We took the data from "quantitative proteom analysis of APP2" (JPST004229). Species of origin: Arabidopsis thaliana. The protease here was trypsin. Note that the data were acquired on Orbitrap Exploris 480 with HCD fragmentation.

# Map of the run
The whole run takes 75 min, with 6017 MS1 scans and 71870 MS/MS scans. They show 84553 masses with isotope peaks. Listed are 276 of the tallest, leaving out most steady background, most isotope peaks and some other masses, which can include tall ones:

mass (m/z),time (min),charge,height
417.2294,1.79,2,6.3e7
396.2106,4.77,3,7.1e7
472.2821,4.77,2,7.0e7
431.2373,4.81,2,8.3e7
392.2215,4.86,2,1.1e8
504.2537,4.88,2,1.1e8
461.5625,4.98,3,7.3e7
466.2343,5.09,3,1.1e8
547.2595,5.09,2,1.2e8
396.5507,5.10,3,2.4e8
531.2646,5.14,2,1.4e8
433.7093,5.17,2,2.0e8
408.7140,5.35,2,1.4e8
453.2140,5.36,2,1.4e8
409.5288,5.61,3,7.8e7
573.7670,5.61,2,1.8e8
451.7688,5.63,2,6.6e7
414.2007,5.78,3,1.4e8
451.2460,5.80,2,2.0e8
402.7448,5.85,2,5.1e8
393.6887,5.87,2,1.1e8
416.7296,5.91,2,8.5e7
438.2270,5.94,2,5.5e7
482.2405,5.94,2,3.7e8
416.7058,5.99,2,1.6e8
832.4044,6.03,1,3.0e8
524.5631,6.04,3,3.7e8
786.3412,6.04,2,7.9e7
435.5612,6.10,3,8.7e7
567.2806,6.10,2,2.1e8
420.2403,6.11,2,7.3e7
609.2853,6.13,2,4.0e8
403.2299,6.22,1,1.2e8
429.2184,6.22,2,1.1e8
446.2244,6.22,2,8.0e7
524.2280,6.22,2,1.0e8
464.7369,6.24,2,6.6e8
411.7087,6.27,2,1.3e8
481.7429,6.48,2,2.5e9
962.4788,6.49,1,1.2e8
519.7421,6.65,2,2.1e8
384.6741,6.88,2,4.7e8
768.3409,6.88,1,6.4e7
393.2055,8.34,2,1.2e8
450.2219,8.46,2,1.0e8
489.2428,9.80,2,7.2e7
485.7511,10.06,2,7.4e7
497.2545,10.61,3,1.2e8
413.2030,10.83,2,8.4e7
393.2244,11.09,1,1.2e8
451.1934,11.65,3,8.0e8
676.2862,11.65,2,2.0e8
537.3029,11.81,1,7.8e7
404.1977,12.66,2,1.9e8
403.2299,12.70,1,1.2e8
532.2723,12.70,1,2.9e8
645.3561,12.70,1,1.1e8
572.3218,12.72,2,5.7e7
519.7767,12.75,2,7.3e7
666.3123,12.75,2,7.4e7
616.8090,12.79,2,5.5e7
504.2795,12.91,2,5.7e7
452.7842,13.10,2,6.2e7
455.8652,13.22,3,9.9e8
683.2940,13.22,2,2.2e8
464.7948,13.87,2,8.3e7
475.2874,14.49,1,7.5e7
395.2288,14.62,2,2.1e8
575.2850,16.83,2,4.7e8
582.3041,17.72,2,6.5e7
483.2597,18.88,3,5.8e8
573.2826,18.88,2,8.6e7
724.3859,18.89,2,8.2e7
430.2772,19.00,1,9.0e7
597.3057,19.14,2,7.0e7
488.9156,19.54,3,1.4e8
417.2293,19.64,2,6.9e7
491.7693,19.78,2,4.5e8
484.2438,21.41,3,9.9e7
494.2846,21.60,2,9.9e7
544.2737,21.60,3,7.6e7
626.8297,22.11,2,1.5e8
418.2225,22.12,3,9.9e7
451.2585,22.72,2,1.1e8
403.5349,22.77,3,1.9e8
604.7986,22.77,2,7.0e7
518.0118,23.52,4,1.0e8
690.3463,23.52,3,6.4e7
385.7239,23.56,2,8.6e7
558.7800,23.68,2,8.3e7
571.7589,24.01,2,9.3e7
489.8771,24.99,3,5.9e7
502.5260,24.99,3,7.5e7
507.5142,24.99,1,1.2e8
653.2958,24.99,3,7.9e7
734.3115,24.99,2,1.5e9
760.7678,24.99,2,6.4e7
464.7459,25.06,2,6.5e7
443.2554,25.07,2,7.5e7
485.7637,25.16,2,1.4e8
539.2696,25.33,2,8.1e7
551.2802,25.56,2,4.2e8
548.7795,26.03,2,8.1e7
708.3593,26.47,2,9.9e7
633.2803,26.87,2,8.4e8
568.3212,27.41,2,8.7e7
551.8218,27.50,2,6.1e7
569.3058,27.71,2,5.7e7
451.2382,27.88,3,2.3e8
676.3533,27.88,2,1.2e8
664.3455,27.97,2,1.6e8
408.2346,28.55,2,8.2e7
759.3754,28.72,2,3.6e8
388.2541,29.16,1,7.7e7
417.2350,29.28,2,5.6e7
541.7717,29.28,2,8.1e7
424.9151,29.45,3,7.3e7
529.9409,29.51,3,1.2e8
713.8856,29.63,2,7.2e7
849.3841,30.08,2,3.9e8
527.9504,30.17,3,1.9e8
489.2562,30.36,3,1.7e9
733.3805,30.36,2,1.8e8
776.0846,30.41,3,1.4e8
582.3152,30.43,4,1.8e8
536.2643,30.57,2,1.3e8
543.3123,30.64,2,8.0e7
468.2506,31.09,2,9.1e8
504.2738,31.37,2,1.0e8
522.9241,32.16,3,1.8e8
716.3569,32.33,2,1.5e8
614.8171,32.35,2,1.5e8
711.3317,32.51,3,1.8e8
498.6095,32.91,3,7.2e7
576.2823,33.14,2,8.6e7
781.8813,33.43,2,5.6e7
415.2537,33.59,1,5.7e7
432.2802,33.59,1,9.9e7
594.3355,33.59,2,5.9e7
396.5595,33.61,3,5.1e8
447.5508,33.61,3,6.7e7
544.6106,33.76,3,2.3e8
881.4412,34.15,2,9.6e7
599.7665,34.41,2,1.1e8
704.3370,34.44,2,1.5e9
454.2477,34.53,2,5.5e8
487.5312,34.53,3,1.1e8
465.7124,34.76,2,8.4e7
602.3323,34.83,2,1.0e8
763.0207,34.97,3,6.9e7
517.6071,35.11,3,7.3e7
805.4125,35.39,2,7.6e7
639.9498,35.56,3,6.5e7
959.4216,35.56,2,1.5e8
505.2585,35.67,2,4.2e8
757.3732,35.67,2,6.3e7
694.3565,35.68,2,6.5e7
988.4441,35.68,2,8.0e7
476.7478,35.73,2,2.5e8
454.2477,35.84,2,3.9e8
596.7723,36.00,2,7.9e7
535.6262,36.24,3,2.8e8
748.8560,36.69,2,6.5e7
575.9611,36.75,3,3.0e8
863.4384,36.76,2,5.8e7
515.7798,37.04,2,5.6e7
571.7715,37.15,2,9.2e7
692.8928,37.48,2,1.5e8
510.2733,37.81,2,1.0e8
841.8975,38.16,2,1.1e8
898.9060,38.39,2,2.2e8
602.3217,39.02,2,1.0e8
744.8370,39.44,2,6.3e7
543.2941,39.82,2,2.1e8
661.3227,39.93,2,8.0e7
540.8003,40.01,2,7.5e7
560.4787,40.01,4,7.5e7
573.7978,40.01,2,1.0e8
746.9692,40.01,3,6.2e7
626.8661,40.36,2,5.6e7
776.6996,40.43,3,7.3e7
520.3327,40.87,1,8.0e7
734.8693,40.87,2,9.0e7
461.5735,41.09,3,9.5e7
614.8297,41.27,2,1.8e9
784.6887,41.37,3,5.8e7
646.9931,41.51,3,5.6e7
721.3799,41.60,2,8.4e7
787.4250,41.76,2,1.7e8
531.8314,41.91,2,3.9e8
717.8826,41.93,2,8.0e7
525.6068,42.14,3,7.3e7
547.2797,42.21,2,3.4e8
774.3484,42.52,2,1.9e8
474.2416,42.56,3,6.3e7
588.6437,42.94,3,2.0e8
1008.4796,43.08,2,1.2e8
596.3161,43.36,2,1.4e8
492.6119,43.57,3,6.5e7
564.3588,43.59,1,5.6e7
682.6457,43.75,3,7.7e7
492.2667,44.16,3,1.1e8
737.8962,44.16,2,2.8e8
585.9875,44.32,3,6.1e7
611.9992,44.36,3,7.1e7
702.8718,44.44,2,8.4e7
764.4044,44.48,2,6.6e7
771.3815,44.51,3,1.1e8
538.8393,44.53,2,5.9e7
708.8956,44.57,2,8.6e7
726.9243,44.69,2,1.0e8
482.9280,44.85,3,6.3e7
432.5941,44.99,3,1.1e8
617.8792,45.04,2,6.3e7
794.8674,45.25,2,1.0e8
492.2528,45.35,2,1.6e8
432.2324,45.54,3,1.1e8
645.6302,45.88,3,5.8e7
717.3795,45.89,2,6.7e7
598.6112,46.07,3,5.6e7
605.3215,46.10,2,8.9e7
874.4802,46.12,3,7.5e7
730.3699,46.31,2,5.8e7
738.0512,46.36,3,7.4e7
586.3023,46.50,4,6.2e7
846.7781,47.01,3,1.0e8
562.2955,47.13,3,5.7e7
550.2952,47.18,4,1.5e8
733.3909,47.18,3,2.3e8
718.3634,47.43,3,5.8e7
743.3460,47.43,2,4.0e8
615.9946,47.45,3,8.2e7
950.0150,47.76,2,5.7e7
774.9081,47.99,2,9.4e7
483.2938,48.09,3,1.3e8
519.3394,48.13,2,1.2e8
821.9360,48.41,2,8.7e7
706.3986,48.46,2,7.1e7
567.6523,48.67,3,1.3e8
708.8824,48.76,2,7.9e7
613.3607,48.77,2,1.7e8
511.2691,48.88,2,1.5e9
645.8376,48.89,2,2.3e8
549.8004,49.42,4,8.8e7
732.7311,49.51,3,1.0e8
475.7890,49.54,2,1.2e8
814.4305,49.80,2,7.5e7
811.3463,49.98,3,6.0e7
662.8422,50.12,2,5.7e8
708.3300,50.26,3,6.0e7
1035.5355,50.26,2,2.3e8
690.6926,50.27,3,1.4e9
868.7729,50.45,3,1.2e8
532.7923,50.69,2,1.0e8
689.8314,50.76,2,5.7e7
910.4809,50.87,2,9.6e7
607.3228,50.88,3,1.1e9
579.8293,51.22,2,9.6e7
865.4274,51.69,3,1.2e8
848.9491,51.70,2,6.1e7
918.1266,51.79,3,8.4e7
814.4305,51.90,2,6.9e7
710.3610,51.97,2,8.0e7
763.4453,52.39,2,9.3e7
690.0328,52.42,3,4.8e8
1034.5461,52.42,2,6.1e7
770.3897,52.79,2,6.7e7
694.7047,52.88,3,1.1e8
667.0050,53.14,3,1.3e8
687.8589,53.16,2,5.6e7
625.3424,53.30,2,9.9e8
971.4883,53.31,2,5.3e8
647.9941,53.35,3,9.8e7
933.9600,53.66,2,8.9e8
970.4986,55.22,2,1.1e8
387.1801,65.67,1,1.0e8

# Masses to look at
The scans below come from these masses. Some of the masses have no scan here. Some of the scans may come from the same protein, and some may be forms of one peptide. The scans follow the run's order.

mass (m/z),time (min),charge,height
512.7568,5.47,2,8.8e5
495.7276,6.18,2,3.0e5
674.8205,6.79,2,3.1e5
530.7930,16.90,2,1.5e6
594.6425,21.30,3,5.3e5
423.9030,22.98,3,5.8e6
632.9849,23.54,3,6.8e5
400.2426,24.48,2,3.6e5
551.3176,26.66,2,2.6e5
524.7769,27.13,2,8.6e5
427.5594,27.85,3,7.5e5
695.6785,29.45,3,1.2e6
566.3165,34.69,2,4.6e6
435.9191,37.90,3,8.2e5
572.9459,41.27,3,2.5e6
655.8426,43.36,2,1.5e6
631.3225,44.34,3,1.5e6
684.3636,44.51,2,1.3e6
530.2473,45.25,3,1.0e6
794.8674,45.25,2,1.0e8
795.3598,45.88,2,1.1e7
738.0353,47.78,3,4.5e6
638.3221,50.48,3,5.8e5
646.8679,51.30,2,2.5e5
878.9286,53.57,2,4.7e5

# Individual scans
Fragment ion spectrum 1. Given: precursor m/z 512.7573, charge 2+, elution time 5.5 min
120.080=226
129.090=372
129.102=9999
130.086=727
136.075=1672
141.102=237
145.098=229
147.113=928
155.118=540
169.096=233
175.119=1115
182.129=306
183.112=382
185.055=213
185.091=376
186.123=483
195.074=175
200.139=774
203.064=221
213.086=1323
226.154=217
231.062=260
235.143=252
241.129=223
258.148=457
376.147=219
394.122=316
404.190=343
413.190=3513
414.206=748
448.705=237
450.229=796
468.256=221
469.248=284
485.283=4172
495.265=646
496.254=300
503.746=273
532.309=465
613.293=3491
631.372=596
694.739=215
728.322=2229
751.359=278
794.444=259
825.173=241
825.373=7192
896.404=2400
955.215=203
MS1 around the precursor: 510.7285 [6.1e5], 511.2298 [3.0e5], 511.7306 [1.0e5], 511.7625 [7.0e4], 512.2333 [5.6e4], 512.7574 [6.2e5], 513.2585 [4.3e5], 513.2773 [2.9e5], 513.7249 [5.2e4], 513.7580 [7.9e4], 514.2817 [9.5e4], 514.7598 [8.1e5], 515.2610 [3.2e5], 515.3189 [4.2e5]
Identified fragments:
m/z 136.075: immonium Y
m/z 141.102: internal AP-CO
m/z 169.096: internal AP
m/z 175.119: y(1)
m/z 182.129: b(2)-H2O
m/z 183.112: b(2)-NH3
m/z 185.091: internal PD-CO
m/z 200.139: b(2)
m/z 213.086: internal PD
m/z 376.147: internal PDY
m/z 404.190: y(7)-H2O 2+
m/z 413.190: y(7) 2+
m/z 448.705: y(8) 2+
m/z 450.229: y(4)
m/z 503.746: parent-H2O 2+
m/z 613.293: y(5)
m/z 728.322: y(6)
m/z 825.373: y(7)
m/z 896.404: y(8)
Match: KAPDYSSTR, 0.99

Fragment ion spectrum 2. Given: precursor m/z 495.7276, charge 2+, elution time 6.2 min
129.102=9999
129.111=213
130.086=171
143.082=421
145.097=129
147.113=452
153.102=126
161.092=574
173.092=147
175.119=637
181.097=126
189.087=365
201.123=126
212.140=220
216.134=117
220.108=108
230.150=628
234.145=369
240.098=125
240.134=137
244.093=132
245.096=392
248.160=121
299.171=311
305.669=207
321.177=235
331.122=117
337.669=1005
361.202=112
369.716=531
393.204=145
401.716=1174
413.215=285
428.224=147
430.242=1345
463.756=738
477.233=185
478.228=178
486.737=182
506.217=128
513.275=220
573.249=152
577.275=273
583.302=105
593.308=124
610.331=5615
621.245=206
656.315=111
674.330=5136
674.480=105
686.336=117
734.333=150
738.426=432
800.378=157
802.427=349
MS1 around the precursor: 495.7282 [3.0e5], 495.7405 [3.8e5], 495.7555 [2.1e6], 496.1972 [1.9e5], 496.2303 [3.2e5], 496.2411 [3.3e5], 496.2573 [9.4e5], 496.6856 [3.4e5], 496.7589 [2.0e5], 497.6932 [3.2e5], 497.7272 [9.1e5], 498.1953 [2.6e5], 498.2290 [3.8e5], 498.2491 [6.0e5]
Identified fragments:
m/z 175.119: y(1)
m/z 240.098: b(2)-NH3
m/z 245.096: y(4)-NH3 2+
m/z 506.217: y(4)
m/z 621.245: y(5)
m/z 734.333: y(6)
Match: QQLDDSER, 0.70

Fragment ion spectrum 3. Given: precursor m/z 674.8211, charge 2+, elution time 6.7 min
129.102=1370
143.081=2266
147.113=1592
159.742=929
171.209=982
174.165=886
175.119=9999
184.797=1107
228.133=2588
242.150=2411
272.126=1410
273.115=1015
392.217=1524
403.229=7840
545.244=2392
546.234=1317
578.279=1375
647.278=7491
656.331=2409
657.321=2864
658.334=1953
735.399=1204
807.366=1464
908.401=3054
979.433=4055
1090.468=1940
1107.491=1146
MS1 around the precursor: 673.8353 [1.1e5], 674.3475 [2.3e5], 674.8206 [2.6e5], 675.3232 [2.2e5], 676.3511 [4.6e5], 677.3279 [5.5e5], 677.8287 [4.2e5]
Identified fragments:
m/z 129.102: y(1)-H2O
m/z 143.081: b(2)
m/z 147.113: y(1)
m/z 242.150: b(3)
m/z 392.217: y(4)
m/z 545.244: y(11)-H2O 2+
m/z 578.279: y(6)
m/z 656.331: b(7)
m/z 908.401: y(9)
m/z 979.433: y(10)
m/z 1090.468: y(11)-NH3
m/z 1107.491: y(11)
Match: AAVQATNDDASASK, 0.99

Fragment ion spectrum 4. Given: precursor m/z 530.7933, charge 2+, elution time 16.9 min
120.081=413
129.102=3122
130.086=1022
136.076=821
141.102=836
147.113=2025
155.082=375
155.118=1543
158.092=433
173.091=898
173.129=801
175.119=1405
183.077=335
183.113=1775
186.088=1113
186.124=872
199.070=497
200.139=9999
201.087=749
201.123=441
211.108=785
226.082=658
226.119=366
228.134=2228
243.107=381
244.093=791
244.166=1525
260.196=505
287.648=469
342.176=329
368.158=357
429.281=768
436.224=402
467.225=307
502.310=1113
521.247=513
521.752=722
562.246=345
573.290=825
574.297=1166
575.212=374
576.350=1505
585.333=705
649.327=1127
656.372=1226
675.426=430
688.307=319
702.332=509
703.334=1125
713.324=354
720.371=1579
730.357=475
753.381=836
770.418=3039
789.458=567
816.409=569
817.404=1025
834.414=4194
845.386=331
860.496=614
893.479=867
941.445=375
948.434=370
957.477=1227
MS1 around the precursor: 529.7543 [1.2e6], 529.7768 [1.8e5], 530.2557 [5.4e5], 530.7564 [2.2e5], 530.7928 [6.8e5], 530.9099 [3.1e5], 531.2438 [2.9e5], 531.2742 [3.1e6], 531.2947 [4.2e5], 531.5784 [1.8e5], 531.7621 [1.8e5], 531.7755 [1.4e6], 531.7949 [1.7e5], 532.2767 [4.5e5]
Identified fragments:
m/z 120.081: immonium F
m/z 129.102: y(1)-H2O
m/z 130.086: y(1)-NH3
m/z 147.113: y(1)
m/z 173.091: a(2)
m/z 183.077: b(2)-H2O
m/z 201.087: b(2)
m/z 244.166: y(2)
m/z 368.158: b(4)-H2O
m/z 429.281: y(4)
m/z 467.225: b(5)-H2O
m/z 576.350: y(5)
m/z 675.426: y(6)
m/z 789.458: y(7)
m/z 860.496: y(8)
Match: EAANVFGKPK, 0.99

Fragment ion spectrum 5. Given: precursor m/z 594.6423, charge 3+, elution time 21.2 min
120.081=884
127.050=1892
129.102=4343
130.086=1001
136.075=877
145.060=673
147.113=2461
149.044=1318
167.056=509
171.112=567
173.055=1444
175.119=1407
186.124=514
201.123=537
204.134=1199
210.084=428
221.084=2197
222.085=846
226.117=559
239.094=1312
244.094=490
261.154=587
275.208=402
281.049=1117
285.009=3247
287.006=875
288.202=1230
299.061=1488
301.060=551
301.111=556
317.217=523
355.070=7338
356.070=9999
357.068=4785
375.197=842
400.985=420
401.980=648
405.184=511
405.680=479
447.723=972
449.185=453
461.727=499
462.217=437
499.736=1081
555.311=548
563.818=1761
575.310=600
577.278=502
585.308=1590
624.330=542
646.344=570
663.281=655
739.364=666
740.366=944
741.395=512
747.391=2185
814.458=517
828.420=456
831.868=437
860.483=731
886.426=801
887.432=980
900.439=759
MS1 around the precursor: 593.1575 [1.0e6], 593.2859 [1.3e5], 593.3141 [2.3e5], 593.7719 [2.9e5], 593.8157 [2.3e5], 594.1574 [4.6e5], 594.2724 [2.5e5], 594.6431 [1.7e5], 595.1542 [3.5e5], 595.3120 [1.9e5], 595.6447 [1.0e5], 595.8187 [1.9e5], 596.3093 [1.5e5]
Identified fragments:
m/z 129.102: y(1)-H2O
m/z 130.086: y(1)-NH3
m/z 145.060: a(2)
m/z 147.113: y(1)
m/z 173.055: b(2)
m/z 186.124: y(2)-H2O
m/z 204.134: y(2)
m/z 261.154: y(3)
m/z 375.197: y(4)
m/z 405.184: b(8) 2+
m/z 461.727: b(9) 2+
m/z 575.310: y(6)
m/z 646.344: y(7)
m/z 663.281: b(7)-H2O
m/z 747.391: y(8)
m/z 860.483: y(9)
Match: GDEGGKHQLITATVNGGK, 0.99

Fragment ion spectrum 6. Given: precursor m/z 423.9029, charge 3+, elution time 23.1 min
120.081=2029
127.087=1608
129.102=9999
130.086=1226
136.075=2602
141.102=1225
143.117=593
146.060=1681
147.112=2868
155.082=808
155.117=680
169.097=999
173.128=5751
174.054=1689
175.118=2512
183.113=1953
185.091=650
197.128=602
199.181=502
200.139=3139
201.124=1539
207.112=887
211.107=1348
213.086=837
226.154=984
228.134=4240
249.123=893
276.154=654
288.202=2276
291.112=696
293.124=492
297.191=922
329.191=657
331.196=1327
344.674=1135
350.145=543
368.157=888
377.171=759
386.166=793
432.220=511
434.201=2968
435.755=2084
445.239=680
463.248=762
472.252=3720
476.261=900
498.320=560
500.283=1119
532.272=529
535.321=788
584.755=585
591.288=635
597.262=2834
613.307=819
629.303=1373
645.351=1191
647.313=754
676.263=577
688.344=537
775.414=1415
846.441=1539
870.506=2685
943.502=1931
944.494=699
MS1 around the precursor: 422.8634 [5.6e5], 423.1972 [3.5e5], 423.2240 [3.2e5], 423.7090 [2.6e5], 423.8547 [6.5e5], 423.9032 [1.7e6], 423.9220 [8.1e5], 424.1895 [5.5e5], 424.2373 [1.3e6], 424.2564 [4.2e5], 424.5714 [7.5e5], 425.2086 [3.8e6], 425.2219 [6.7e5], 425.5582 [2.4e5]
Identified fragments:
m/z 129.102: y(1)-H2O
m/z 130.086: y(1)-NH3
m/z 147.112: y(1)
m/z 200.139: a(2)
m/z 211.107: b(2)-NH3
m/z 228.134: b(2)
m/z 297.191: internal PAK
m/z 331.196: y(3)
m/z 445.239: y(4)
m/z 463.248: y(8)-H2O 2+
m/z 472.252: y(8) 2+
m/z 613.307: internal PAKW(ox)N
m/z 629.303: y(5)-H2O
m/z 647.313: y(5)
m/z 775.414: y(6)
m/z 846.441: y(7)
m/z 943.502: y(8)
Match: VQVPAKW(ox)NPSK, 0.90

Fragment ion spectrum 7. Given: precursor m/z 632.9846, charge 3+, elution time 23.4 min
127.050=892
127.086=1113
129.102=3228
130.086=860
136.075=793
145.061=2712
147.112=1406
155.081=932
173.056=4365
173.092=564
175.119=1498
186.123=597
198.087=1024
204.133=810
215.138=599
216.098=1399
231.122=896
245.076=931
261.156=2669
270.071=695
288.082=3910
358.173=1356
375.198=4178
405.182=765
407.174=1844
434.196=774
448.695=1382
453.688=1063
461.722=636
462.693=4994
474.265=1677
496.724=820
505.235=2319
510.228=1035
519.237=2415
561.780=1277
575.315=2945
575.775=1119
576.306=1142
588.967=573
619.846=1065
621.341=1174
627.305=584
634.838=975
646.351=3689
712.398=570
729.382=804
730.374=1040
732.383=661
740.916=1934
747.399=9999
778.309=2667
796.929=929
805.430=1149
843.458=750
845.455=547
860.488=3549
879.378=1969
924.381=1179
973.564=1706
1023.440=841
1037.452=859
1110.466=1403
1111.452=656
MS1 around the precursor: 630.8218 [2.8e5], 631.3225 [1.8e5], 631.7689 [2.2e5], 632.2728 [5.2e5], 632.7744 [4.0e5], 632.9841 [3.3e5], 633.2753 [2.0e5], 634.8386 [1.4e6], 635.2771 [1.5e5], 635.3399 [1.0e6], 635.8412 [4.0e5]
Against scan 5, this peptide measures about 115.03 Da heavier. Shared peaks include that scan's y(1), y(2), y(3), y(4), y(6), y(7), y(8) and y(9). Moved by the same mass, divided by the ion's charge: scan 5's b(2) to 288.082 (b(3) here), b(8) 2+ to 462.693 (b(9) 2+ here), b(9) 2+ to 519.237 (b(10) 2+ here).
Identified fragments:
m/z 129.102: y(1)-H2O
m/z 130.086: y(1)-NH3
m/z 145.061: a(2)
m/z 147.112: y(1)
m/z 155.081: internal TA-H2O
m/z 173.056: b(2)
m/z 173.092: internal TA
m/z 186.123: y(2)-H2O
m/z 204.133: y(2)
m/z 215.138: internal IT
m/z 245.076: internal DE
m/z 261.156: y(3)
m/z 270.071: b(3)-H2O
m/z 288.082: b(3)
m/z 358.173: y(4)-NH3
m/z 375.198: y(4)
m/z 453.688: b(9)-H2O 2+
m/z 462.693: b(9) 2+
m/z 474.265: y(5)
m/z 510.228: b(10)-H2O 2+
m/z 519.237: b(10) 2+
m/z 575.315: y(6)
m/z 575.775: b(11) 2+
m/z 619.846: y(12) 2+
m/z 627.305: parent-NH3 3+
m/z 646.351: y(7)
m/z 712.398: y(14) 2+
m/z 729.382: y(8)-H2O
m/z 730.374: y(8)-NH3
m/z 740.916: y(15) 2+
m/z 747.399: y(8)
m/z 778.309: b(8)-H2O
m/z 796.929: y(16)-NH3 2+
m/z 805.430: y(16) 2+
m/z 843.458: y(9)-NH3
m/z 860.488: y(9)
m/z 924.381: b(9)
m/z 973.564: y(10)
m/z 1037.452: b(10)
Match: DGDEGGKHQLITATVNGGK, 0.99

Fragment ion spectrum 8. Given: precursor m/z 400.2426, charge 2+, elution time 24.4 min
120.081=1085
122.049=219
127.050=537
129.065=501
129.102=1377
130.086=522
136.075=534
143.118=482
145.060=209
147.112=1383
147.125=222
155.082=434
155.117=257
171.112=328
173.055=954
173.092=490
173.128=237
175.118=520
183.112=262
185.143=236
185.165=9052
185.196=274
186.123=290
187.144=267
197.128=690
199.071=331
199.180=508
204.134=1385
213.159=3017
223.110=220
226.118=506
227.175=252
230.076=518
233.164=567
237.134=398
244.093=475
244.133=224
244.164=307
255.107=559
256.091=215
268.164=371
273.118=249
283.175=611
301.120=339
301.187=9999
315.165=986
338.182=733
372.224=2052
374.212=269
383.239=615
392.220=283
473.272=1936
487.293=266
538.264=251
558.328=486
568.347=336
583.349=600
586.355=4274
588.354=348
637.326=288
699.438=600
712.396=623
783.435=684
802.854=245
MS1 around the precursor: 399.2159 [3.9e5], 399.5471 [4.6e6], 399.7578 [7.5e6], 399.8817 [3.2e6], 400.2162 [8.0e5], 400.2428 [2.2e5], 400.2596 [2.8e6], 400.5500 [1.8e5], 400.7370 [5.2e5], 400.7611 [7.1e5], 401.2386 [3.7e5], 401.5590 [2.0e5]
Identified fragments: no assignments
Match: no peptide assigned

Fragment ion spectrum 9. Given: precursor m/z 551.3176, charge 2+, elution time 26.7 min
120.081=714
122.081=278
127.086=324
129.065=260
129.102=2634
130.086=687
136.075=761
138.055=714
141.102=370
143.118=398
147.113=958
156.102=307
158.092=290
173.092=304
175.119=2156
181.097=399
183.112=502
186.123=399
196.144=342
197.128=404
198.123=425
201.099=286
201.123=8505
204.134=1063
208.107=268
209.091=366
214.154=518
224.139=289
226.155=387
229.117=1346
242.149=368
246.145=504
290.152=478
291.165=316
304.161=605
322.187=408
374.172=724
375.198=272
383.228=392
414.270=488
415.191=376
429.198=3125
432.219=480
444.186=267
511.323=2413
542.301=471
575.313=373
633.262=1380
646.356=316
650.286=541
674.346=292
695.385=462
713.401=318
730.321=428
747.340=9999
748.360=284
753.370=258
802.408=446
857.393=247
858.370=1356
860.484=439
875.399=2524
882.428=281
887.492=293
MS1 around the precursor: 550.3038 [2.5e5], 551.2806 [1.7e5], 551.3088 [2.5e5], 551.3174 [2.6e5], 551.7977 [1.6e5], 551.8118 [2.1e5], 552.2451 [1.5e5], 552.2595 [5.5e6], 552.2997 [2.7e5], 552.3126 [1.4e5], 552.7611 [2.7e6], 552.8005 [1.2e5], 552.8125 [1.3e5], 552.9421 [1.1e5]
Compared with scan 5, the neutral mass is about 680.28 Da lighter. Shared peaks include that scan's y(1), y(2), y(4), y(6), y(7) and y(9).
Identified fragments:
m/z 129.102: y(1)-H2O
m/z 130.086: y(1)-NH3
m/z 147.113: y(1)
m/z 186.123: y(2)-H2O
m/z 204.134: y(2)
m/z 214.154: a(2)
m/z 224.139: b(2)-H2O
m/z 242.149: b(2)
m/z 375.198: y(4)
m/z 575.313: y(6)
m/z 646.356: y(7)
m/z 860.484: y(9)
Match: QLITATVNGGK, 0.85

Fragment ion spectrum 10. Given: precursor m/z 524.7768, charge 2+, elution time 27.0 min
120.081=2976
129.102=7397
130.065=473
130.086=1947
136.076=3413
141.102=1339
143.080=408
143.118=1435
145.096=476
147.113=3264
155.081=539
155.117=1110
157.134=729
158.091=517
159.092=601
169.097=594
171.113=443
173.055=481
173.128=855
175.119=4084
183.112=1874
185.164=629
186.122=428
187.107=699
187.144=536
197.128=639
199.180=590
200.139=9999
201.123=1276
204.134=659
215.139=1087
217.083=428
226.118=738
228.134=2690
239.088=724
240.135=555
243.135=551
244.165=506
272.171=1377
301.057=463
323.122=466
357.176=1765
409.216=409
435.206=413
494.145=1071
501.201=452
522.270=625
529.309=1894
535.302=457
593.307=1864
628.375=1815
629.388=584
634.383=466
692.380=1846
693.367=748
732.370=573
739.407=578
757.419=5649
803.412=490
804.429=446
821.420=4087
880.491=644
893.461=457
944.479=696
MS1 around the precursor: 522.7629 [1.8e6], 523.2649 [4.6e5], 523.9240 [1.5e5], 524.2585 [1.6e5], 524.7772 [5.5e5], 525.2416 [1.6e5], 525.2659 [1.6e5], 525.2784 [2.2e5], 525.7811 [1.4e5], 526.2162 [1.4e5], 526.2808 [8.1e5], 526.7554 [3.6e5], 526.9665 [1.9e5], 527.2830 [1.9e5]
Identified fragments:
m/z 158.091: y(1)-NH3
m/z 175.119: y(1)
m/z 200.139: a(2)
m/z 228.134: b(2)
m/z 357.176: b(3)
m/z 522.270: y(4)
m/z 529.309: y(5)-CH4SO
m/z 593.307: y(5)
m/z 628.375: y(6)-CH4SO
m/z 692.380: y(6)
m/z 757.419: y(7)-CH4SO
m/z 803.412: y(7)-H2O
m/z 821.420: y(7)
Match: NIEVAVM(ox)TR, 0.99

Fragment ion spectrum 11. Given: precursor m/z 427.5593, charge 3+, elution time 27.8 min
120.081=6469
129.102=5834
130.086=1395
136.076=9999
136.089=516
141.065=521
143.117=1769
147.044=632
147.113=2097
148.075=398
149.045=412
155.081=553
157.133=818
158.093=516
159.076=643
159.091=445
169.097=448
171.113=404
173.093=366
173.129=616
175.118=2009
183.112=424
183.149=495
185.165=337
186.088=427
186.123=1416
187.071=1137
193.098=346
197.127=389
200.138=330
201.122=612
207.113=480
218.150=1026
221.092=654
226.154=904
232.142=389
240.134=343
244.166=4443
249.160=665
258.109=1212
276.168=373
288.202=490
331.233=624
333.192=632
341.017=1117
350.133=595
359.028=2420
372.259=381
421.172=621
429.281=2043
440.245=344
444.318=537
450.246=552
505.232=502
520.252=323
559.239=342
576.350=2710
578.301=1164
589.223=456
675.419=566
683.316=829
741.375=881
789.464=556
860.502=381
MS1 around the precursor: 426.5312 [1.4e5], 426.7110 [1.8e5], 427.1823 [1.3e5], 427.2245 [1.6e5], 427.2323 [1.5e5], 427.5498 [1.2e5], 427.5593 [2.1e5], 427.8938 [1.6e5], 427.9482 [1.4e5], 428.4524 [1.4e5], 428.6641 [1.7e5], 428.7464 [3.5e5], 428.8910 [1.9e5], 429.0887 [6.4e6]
Compared with scan 4, the neutral mass is about 220.08 Da heavier. Recurring here: that scan's y(1), y(2), y(4), y(5), y(6), y(7) and y(8). Shifted by that mass: scan 4's b(2) to 421.172 (b(4) here).
Identified fragments:
m/z 120.081: immonium F
m/z 129.102: y(1)-H2O
m/z 130.086: y(1)-NH3
m/z 136.076: immonium Y
m/z 147.113: y(1)
m/z 158.093: internal AN-CO
m/z 159.076: internal GE-CO
m/z 186.088: internal AN
m/z 186.123: internal GK
m/z 187.071: internal GE
m/z 193.098: a(2)
m/z 221.092: b(2)
m/z 226.154: y(2)-H2O
m/z 244.166: y(2)
m/z 258.109: internal GEA
m/z 333.192: internal FGK
m/z 350.133: b(3)
m/z 372.259: y(3)
m/z 421.172: b(4)
m/z 429.281: y(4)
m/z 576.350: y(5)
m/z 589.223: b(6)-NH3
m/z 675.419: y(6)
m/z 789.464: y(7)
m/z 860.502: y(8)
Match: YGEAANVFGKPK, 0.99

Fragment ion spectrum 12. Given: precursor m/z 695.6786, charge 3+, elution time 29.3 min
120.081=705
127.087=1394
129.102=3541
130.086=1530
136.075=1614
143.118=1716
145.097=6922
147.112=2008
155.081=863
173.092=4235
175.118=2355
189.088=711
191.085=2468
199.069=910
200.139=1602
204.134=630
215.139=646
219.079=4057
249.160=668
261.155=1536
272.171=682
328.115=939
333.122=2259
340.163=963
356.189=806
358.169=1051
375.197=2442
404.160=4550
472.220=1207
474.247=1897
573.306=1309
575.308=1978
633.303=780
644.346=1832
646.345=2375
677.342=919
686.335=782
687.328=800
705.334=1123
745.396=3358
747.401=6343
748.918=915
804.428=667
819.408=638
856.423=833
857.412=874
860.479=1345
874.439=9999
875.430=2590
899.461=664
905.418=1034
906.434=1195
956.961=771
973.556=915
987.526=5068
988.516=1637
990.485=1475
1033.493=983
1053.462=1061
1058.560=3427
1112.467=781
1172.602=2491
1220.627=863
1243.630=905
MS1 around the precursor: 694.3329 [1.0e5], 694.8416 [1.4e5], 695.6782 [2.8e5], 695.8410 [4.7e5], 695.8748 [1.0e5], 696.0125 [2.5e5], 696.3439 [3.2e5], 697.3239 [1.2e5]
Against scan 7, this peptide measures about 188.08 Da heavier. The peaks in common include that scan's y(2), y(3), y(4), y(6), y(7), y(8), y(9) and y(10). Moved by the same mass, divided by the ion's charge: that scan's b(9) to 1112.467 (b(11) here), y(16) 2+ to 899.461 (y(18) 2+ here).
Identified fragments:
m/z 129.102: y(1)-H2O
m/z 130.086: y(1)-NH3
m/z 145.097: a(2)
m/z 147.112: y(1)
m/z 155.081: b(2)-H2O
m/z 173.092: b(2)
m/z 204.134: y(2)
m/z 261.155: y(3)
m/z 358.169: y(4)-NH3
m/z 375.197: y(4)
m/z 575.308: y(6)
m/z 646.345: y(7)
m/z 747.401: y(8)
m/z 748.918: y(15) 2+
m/z 804.428: y(16)-H2O 2+
m/z 860.479: y(9)
m/z 899.461: y(18) 2+
m/z 956.961: y(19) 2+
m/z 973.556: y(10)
m/z 1112.467: b(11)
Match: TADGDEGGKH(ox)QLITATVNGGK, 0.65

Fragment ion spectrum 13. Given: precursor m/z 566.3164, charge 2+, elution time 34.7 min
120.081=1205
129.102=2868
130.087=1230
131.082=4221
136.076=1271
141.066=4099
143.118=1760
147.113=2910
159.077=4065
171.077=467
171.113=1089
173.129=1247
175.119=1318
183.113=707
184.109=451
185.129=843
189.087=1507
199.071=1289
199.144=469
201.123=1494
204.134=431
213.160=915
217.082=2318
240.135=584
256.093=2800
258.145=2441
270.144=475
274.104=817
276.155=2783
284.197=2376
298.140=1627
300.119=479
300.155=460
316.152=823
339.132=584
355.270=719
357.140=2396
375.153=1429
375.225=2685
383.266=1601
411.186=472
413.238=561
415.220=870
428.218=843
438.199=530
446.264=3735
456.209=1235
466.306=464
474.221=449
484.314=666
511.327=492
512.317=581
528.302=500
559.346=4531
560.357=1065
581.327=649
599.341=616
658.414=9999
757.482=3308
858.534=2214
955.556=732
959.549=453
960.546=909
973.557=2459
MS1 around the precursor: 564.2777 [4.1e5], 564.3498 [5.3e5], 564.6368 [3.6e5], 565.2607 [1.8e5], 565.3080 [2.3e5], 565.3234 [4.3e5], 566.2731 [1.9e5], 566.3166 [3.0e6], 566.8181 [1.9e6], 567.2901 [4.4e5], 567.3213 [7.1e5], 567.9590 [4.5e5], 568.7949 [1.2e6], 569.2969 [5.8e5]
Identified fragments:
m/z 129.102: y(1)-H2O
m/z 130.087: y(1)-NH3
m/z 131.082: a(2)
m/z 141.066: b(2)-H2O
m/z 143.118: internal AV-CO
m/z 147.113: y(1)
m/z 159.077: b(2)
m/z 171.113: internal AV
m/z 173.129: internal TV-CO
m/z 183.113: internal TV-H2O
m/z 185.129: internal LA
m/z 189.087: internal TD-CO
m/z 199.071: internal TD-H2O
m/z 199.144: internal VV
m/z 201.123: internal TV
m/z 213.160: internal VL
m/z 217.082: internal TD
m/z 256.093: b(3)-H2O
m/z 258.145: y(2)-H2O
m/z 274.104: b(3)
m/z 276.155: y(2)
m/z 284.197: internal VLA
m/z 298.140: internal DTV-H2O
m/z 300.155: internal AVE
m/z 316.152: internal DTV
m/z 357.140: b(4)-H2O
m/z 375.153: b(4)
m/z 375.225: y(3)
m/z 383.266: internal VVLA
m/z 413.238: internal LAVE
m/z 415.220: internal DTVV
m/z 446.264: y(4)
m/z 456.209: b(5)-H2O
m/z 474.221: b(5)
m/z 559.346: y(5)
m/z 658.414: y(6)
m/z 757.482: y(7)
m/z 858.534: y(8)
m/z 955.556: y(9)-H2O
m/z 973.557: y(9)
Match: GTDTVVLAVEK, 0.99

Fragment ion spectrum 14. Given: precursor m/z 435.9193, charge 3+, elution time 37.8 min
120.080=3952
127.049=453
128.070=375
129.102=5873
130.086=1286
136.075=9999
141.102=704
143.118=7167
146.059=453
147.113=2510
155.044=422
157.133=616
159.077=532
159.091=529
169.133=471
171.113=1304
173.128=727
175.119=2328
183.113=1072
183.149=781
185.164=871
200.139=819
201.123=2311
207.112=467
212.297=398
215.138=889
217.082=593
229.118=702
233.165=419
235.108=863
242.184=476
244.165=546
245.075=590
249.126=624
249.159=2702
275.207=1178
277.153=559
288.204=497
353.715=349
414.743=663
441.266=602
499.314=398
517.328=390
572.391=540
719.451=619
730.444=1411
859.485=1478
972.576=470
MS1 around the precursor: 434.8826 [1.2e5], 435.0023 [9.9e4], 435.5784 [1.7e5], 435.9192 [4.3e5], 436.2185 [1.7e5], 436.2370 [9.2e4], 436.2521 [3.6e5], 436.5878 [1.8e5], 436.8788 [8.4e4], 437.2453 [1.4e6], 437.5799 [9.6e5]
Identified fragments:
m/z 129.102: y(1)-H2O
m/z 130.086: y(1)-NH3
m/z 136.075: immonium Y
m/z 143.118: a(2)
m/z 147.113: y(1)
m/z 171.113: b(2)
m/z 201.123: internal VE-CO
m/z 229.118: internal VE
m/z 242.184: internal IK
m/z 249.159: internal LY-CO
m/z 275.207: y(2)
m/z 277.153: internal LY
m/z 517.328: y(4)
m/z 730.444: y(6)
m/z 859.485: y(7)
m/z 972.576: y(8)
Match: GLYLENVEIKK, 0.95

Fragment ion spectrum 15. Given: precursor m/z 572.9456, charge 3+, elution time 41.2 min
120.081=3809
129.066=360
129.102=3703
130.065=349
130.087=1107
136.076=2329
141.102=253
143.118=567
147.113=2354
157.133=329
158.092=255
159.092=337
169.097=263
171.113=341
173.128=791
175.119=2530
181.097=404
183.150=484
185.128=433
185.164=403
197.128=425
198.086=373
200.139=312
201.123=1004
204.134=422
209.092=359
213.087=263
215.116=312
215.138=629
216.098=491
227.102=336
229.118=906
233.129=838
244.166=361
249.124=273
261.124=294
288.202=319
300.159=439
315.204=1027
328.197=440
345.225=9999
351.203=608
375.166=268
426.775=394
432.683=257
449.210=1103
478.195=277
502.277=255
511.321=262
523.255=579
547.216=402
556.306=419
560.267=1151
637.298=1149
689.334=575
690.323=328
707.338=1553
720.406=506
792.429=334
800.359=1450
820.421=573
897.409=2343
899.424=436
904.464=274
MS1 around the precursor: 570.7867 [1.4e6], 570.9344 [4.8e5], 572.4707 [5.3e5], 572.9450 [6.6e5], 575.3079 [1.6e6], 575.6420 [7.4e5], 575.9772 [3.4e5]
Identified fragments:
m/z 120.081: immonium F
m/z 129.102: y(1)-H2O
m/z 130.087: y(1)-NH3
m/z 136.076: immonium Y
m/z 147.113: y(1)
m/z 351.203: y(3)
m/z 375.166: internal PYN
m/z 449.210: y(8) 2+
m/z 478.195: internal NTDF
m/z 523.255: y(5)
m/z 547.216: internal PYNGD
m/z 560.267: b(5)
m/z 637.298: y(6)
m/z 689.334: b(6)-H2O
m/z 707.338: b(6)
m/z 792.429: a(7)
m/z 800.359: y(7)
m/z 820.421: b(7)
m/z 897.409: y(8)
Match: KTNTDFLPYNGDGFK, 0.99

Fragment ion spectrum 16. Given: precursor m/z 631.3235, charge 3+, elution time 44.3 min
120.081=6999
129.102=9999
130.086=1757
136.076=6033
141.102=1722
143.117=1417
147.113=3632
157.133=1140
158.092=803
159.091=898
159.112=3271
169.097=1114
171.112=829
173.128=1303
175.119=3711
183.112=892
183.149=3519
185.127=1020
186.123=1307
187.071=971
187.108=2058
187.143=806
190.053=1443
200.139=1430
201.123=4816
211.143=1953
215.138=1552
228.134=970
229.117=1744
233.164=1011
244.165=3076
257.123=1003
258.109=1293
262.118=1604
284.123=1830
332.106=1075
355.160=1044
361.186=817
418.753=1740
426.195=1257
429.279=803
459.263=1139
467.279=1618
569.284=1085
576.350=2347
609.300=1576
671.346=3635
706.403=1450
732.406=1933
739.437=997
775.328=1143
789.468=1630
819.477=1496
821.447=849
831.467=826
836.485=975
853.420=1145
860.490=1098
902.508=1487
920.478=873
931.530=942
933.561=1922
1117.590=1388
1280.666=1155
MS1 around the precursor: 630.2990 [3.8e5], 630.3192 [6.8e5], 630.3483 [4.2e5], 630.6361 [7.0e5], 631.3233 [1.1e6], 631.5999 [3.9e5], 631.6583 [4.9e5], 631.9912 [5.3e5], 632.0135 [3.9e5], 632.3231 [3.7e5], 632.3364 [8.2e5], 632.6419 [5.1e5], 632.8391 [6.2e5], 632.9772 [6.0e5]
Compared with scan 11, the neutral mass is about 611.29 Da heavier. Shared peaks include that scan's y(1), y(2), y(4), y(5), y(7) and y(8).
Identified fragments:
m/z 120.081: immonium F
m/z 129.102: y(1)-H2O
m/z 130.086: y(1)-NH3
m/z 136.076: immonium Y
m/z 147.113: y(1)
m/z 159.112: a(2)
m/z 169.097: b(2)-H2O
m/z 187.108: b(2)
m/z 244.165: y(2)
m/z 257.123: internal AAN
m/z 258.109: internal ADA
m/z 284.123: internal PAD
m/z 355.160: internal PADA
m/z 361.186: internal NVF
m/z 426.195: internal PADAA
m/z 429.279: y(4)
m/z 569.284: y(17) 3+
m/z 576.350: y(5)
m/z 789.468: y(7)
m/z 853.420: y(17) 2+
m/z 860.490: y(8)
m/z 931.530: y(9)
m/z 1117.590: y(11)
m/z 1280.666: y(12)
Match: VSPADAAYGEAANVFGKPK, 0.99

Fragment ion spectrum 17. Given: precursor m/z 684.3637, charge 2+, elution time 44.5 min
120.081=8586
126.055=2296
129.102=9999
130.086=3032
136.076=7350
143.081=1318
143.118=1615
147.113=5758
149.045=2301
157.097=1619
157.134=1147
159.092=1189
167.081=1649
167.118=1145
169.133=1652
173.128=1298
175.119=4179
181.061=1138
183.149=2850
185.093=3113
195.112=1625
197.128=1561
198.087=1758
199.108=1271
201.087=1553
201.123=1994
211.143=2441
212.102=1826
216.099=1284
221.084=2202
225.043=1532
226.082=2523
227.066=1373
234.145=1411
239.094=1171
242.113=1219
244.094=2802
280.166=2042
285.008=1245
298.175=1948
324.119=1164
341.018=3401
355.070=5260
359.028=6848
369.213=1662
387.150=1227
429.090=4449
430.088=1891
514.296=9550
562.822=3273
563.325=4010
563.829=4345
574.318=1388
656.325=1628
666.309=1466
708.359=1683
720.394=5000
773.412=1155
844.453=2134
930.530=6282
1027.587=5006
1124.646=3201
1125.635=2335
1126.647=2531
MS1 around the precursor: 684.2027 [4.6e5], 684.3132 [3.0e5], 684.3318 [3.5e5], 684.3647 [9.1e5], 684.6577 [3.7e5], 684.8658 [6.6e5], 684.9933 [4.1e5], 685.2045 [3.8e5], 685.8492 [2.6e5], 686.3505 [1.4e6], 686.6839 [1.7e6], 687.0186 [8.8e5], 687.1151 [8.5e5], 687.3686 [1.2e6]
Identified fragments:
m/z 129.102: y(1)-H2O
m/z 130.086: y(1)-NH3
m/z 136.076: immonium Y
m/z 147.113: y(1)
m/z 216.099: a(2)
m/z 226.082: b(2)-H2O
m/z 227.066: b(2)-NH3
m/z 244.094: b(2)
m/z 324.119: b(3)-NH3
m/z 514.296: y(9) 2+
m/z 562.822: y(10) 2+
m/z 563.325: y(10) 2+ 13C
m/z 563.829: y(10) 2+ 13C2
m/z 720.394: y(6)
m/z 930.530: y(8)
m/z 1027.587: y(9)
m/z 1124.646: y(10)
Match: QDPPPLPYLAEK, 0.90

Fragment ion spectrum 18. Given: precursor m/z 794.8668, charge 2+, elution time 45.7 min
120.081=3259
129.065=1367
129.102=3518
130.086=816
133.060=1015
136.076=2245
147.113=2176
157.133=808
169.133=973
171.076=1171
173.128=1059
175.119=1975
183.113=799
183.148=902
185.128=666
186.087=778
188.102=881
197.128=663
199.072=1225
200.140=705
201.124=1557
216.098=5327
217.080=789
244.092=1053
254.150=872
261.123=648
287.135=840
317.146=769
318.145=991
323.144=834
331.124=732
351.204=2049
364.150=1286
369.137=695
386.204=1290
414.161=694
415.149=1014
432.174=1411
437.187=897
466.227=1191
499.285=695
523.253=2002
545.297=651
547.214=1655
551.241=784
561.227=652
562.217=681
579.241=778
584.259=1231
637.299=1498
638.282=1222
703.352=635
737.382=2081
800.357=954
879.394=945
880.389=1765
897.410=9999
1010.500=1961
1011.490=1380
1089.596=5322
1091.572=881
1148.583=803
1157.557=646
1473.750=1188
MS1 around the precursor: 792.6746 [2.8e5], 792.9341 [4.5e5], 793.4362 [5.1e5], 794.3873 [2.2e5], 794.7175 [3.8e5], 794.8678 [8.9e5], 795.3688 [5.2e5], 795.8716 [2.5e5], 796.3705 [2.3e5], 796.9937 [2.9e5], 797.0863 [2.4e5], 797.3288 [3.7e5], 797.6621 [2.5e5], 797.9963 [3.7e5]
Compared with scan 15, this peptide measures about 128.10 Da lighter. The peaks in common include that scan's y(1), y(3), y(5), y(6), y(7) and y(8). Shifted by that mass: scan 15's b(5) to 432.174 (b(4) here), b(6) to 579.241 (b(5) here).
Identified fragments:
m/z 120.081: immonium F
m/z 129.102: y(1)-H2O
m/z 130.086: y(1)-NH3
m/z 136.076: immonium Y
m/z 147.113: y(1)
m/z 188.102: a(2)
m/z 199.072: b(2)-NH3
m/z 216.098: b(2)
m/z 217.080: internal TD
m/z 261.123: internal PY
m/z 317.146: b(3)
m/z 331.124: internal NTD
m/z 351.204: y(3)
m/z 364.150: internal TDF
m/z 414.161: b(4)-H2O
m/z 415.149: b(4)-NH3
m/z 432.174: b(4)
m/z 466.227: y(4)
m/z 523.253: y(5)
m/z 547.214: internal PYNGD
m/z 561.227: b(5)-H2O
m/z 562.217: b(5)-NH3
m/z 579.241: b(5)
m/z 637.299: y(6)
m/z 800.357: y(7)
m/z 879.394: y(8)-H2O
m/z 880.389: y(8)-NH3
m/z 897.410: y(8)
m/z 1010.500: y(9)
m/z 1157.557: y(10)
Match: TNTDFLPYNGDGFK, 0.99

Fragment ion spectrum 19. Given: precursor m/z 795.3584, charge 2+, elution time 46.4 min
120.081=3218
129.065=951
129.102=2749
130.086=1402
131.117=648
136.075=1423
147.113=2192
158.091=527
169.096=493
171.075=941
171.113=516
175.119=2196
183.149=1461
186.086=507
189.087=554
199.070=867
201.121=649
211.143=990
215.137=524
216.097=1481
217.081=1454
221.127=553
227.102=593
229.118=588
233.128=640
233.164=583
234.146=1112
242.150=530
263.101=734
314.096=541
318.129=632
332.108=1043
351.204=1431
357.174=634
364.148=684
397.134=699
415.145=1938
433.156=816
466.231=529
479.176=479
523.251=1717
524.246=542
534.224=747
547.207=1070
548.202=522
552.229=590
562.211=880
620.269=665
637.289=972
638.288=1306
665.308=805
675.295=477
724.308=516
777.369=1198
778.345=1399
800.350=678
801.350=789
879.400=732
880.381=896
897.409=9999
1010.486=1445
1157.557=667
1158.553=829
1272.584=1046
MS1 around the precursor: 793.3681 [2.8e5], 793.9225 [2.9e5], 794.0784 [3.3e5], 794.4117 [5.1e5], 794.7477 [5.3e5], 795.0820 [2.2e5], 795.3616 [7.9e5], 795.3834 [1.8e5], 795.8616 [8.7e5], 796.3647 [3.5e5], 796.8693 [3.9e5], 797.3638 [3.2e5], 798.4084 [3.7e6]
Relative to scan 18, the neutral mass is about 0.98 Da heavier. Recurring here: scan 18's y(3), y(4), y(5), y(6), y(7), y(8), y(9) and y(10). Moved by the same mass: that scan's b(2) to 217.081, b(3) to 318.129, b(4) to 433.156.
Identified fragments:
m/z 120.081: immonium F
m/z 129.102: y(1)-H2O
m/z 130.086: y(1)-NH3
m/z 136.075: immonium Y
m/z 147.113: y(1)
m/z 183.149: internal LP-CO
m/z 189.087: a(2)
m/z 199.070: b(2)-H2O
m/z 211.143: internal LP
m/z 217.081: b(2)
m/z 263.101: internal DF
m/z 314.096: internal N(deam)TD-H2O
m/z 318.129: b(3)
m/z 332.108: internal N(deam)TD
m/z 351.204: y(3)
m/z 364.148: internal TDF
m/z 415.145: b(4)-H2O
m/z 433.156: b(4)
m/z 466.231: y(4)
m/z 479.176: internal N(deam)TDF
m/z 523.251: y(5)
m/z 562.211: b(5)-H2O
m/z 620.269: y(6)-NH3
m/z 637.289: y(6)
m/z 675.295: b(6)-H2O
m/z 800.350: y(7)
m/z 879.400: y(8)-H2O
m/z 880.381: y(8)-NH3
m/z 897.409: y(8)
m/z 1010.486: y(9)
m/z 1157.557: y(10)
m/z 1158.553: y(10) 13C
m/z 1272.584: y(11)
Match: TN(deam)TDFLPYNGDGFK, 0.95

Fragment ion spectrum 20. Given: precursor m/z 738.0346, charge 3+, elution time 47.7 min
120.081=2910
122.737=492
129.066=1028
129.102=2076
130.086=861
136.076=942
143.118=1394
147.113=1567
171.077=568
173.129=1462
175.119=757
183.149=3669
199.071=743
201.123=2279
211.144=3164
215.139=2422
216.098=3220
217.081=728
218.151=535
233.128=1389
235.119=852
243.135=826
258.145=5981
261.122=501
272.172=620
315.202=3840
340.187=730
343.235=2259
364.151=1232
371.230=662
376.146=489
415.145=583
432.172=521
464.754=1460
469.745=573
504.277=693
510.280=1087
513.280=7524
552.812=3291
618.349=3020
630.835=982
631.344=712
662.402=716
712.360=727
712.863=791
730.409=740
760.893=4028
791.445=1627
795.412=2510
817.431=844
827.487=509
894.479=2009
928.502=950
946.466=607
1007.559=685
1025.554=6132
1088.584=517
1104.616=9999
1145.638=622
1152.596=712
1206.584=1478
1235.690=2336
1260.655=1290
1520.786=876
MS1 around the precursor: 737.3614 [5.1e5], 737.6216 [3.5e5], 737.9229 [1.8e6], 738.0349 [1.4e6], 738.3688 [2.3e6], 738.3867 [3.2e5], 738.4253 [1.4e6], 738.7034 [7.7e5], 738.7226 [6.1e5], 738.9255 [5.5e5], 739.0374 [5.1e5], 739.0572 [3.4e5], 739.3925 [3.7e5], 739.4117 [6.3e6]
Relative to scan 18, this peptide measures about 623.36 Da heavier. Recurring here: that scan's b(2), b(4) and y(1). Moved by the same mass: scan 18's y(6) to 1260.655 (y(12) here), y(8) to 1520.786 (y(14) here).
Identified fragments:
m/z 120.081: immonium F
m/z 129.102: y(1)-H2O
m/z 130.086: y(1)-NH3
m/z 136.076: immonium Y
m/z 147.113: y(1)
m/z 199.071: b(2)-NH3
m/z 201.123: y(2)-NH3
m/z 216.098: b(2)
m/z 218.151: y(2)
m/z 315.202: y(3)
m/z 364.151: internal TDF
m/z 415.145: b(4)-NH3
m/z 432.172: b(4)
m/z 630.835: y(12) 2+
m/z 712.360: y(13) 2+
m/z 712.863: y(13) 2+ 13C
m/z 760.893: y(14) 2+
m/z 817.431: y(15) 2+
m/z 1145.638: y(11)
m/z 1260.655: y(12)
m/z 1520.786: y(14)
Match: TNTDFLPYN(deam)GDGFKVQVPAK, 0.98

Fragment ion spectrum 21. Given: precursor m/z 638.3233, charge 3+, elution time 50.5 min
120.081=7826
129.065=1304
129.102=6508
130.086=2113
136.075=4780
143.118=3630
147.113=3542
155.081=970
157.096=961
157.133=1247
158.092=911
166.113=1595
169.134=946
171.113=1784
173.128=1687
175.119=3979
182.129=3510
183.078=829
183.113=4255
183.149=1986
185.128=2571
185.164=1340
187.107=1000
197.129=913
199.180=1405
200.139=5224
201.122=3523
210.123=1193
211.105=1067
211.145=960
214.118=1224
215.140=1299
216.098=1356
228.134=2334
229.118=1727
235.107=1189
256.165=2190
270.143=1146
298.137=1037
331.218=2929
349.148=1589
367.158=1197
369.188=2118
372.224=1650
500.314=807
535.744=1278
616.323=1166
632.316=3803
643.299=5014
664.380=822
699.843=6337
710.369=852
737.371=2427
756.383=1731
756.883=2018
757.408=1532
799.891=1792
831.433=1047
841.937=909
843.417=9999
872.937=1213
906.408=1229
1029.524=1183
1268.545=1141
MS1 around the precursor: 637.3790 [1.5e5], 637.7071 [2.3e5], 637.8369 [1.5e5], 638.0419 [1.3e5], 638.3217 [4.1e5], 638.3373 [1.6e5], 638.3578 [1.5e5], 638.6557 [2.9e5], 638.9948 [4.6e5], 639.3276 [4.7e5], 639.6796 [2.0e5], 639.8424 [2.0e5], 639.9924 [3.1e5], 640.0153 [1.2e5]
Identified fragments:
m/z 120.081: immonium F
m/z 158.092: y(1)-NH3
m/z 166.113: y(2) 2+
m/z 173.128: internal SI-CO
m/z 175.119: y(1)
m/z 183.113: internal SI-H2O
m/z 187.107: internal VS
m/z 200.139: a(2)
m/z 201.122: internal SI
m/z 210.123: b(2)-H2O
m/z 211.105: b(2)-NH3
m/z 216.098: internal SQ
m/z 228.134: b(2)
m/z 235.107: internal FS
m/z 298.137: b(3)-NH3
m/z 331.218: y(2)
m/z 369.188: y(6) 2+
m/z 535.744: y(9) 2+
m/z 632.316: parent-H2O 3+
m/z 643.299: y(11) 2+
m/z 699.843: y(12) 2+
m/z 737.371: y(6)
m/z 756.383: y(13) 2+
m/z 756.883: y(13) 2+ 13C
m/z 799.891: y(14) 2+
m/z 843.417: y(15) 2+
m/z 906.408: y(8)-NH3
m/z 1268.545: y(11)-NH3
Match: QVSSILSQFADFSGDRR, 0.99

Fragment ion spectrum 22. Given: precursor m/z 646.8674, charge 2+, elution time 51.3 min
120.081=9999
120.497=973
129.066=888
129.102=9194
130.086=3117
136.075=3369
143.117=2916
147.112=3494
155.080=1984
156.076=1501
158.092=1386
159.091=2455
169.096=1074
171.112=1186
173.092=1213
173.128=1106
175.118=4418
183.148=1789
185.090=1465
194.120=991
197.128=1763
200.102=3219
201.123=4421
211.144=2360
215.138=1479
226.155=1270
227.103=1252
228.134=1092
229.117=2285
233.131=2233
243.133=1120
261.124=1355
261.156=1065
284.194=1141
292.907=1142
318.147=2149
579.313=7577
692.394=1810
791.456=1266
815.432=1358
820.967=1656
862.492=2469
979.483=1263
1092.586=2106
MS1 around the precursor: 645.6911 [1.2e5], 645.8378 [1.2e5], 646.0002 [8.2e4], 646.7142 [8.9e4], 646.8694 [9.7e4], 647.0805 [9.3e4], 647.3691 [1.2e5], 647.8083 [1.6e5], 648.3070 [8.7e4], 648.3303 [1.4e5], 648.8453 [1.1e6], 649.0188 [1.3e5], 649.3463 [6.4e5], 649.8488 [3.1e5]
Identified fragments:
m/z 120.081: immonium F
m/z 129.102: y(1)-H2O
m/z 130.086: y(1)-NH3
m/z 143.117: a(2)
m/z 147.112: y(1)
m/z 171.112: b(2)
m/z 284.194: internal IAV
m/z 318.147: b(3)
m/z 579.313: y(5)
m/z 692.394: y(6)
m/z 791.456: y(7)
m/z 862.492: y(8)
Match: GLM(ox)IAVIPFTSK, 0.99

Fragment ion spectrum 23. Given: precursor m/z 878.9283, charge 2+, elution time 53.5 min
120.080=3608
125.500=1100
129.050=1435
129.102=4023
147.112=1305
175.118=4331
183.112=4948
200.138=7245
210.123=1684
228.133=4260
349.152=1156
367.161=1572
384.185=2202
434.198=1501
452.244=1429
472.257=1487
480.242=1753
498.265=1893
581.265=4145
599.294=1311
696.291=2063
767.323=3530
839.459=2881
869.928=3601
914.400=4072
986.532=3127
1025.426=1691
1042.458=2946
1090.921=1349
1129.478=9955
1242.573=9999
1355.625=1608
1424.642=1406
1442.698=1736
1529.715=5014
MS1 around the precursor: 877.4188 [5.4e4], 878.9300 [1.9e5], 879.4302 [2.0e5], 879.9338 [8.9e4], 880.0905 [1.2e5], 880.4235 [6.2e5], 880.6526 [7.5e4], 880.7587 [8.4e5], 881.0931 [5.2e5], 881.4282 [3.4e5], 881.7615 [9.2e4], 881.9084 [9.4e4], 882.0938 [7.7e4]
Compared with scan 21, this peptide measures about 156.11 Da lighter. Recurring here: scan 21's b(2) and y(1). Moved by the same mass: scan 21's y(6) to 581.265 (y(5) here).
Identified fragments:
m/z 120.080: immonium F
m/z 175.118: y(1)
m/z 200.138: a(2)
m/z 210.123: b(2)-H2O
m/z 228.133: b(2)
m/z 384.185: b(4)-H2O
m/z 434.198: y(4)
m/z 581.265: y(5)
m/z 696.291: y(6)
m/z 767.323: y(7)
m/z 869.928: parent-H2O 2+
m/z 914.400: y(8)
m/z 1025.426: y(9)-NH3
m/z 1042.458: y(9)
m/z 1129.478: y(10)
m/z 1242.573: y(11)
m/z 1442.698: y(13)
m/z 1529.715: y(14)
Match: QVSSILSQFADFSGDR, 0.99

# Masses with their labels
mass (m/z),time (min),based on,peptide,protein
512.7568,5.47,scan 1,KAPDYSSTR,PME44
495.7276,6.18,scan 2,QQLDDSER (uncertain),"GBPL3, if the peptide is right"
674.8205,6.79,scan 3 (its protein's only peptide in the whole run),AAVQATNDDASASK,LCMT1 (rests on one peptide)
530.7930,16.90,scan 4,EAANVFGKPK,PSBP1
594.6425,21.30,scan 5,GDEGGKHQLITATVNGGK,PSBP1 (or a close relative)
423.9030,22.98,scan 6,VQVPAKW(ox)NPSK,PSBP1
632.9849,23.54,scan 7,DGDEGGKHQLITATVNGGK,PSBP1 (or a close relative)
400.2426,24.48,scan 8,unassigned,-
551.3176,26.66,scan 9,QLITATVNGGK,PSBP1 (or a close relative)
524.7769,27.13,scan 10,NIEVAVM(ox)TR,PAD2 (or a close relative)
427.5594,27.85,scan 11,YGEAANVFGKPK,PSBP1
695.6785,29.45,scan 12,TADGDEGGKH(ox)QLITATVNGGK (uncertain),"PSBP1 (or a close relative), if the peptide is right"
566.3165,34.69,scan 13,GTDTVVLAVEK,PAD2 (or a close relative)
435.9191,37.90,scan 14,GLYLENVEIKK,PME44
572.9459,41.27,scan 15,KTNTDFLPYNGDGFK,PSBP1
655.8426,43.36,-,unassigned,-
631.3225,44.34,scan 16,VSPADAAYGEAANVFGKPK,PSBP1
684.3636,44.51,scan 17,QDPPPLPYLAEK,FAH
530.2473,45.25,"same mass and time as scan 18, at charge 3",TNTDFLPYNGDGFK,PSBP1
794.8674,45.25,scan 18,TNTDFLPYNGDGFK,PSBP1
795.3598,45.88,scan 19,TN(deam)TDFLPYNGDGFK,PSBP1
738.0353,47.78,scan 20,TNTDFLPYN(deam)GDGFKVQVPAK,PSBP1
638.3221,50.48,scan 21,QVSSILSQFADFSGDRR,PME44
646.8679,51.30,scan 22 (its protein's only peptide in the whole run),GLM(ox)IAVIPFTSK,NOT1 (rests on one peptide)
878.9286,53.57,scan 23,QVSSILSQFADFSGDR,PME44

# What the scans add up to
- Scans 1, 14, 21 and 23: 4 peptides of Probable pectinesterase/pectinesterase inhibitor 44 (PME44, Q9SMY7). These scans cover residues 48-64, 232-240 and 248-258 of its 525 residues.
- Scans 4, 5, 6, 7, 9, 11, 15, 16, 18, 19 and 20: 10 peptides of Oxygen-evolving enhancer protein 2-1, chloroplastic (PSBP1, Q42029). These scans cover residues 72-115 and 214-232 of its 263 residues. 3 of the peptides could also come from a close relative. Scan 12 may belong here too.
- Scans 10 and 13: 2 peptides of Proteasome subunit alpha type-7-B (PAD2, O24616). These scans cover residues 38-48 and 204-212 of its 250 residues. Each could also come from a close relative.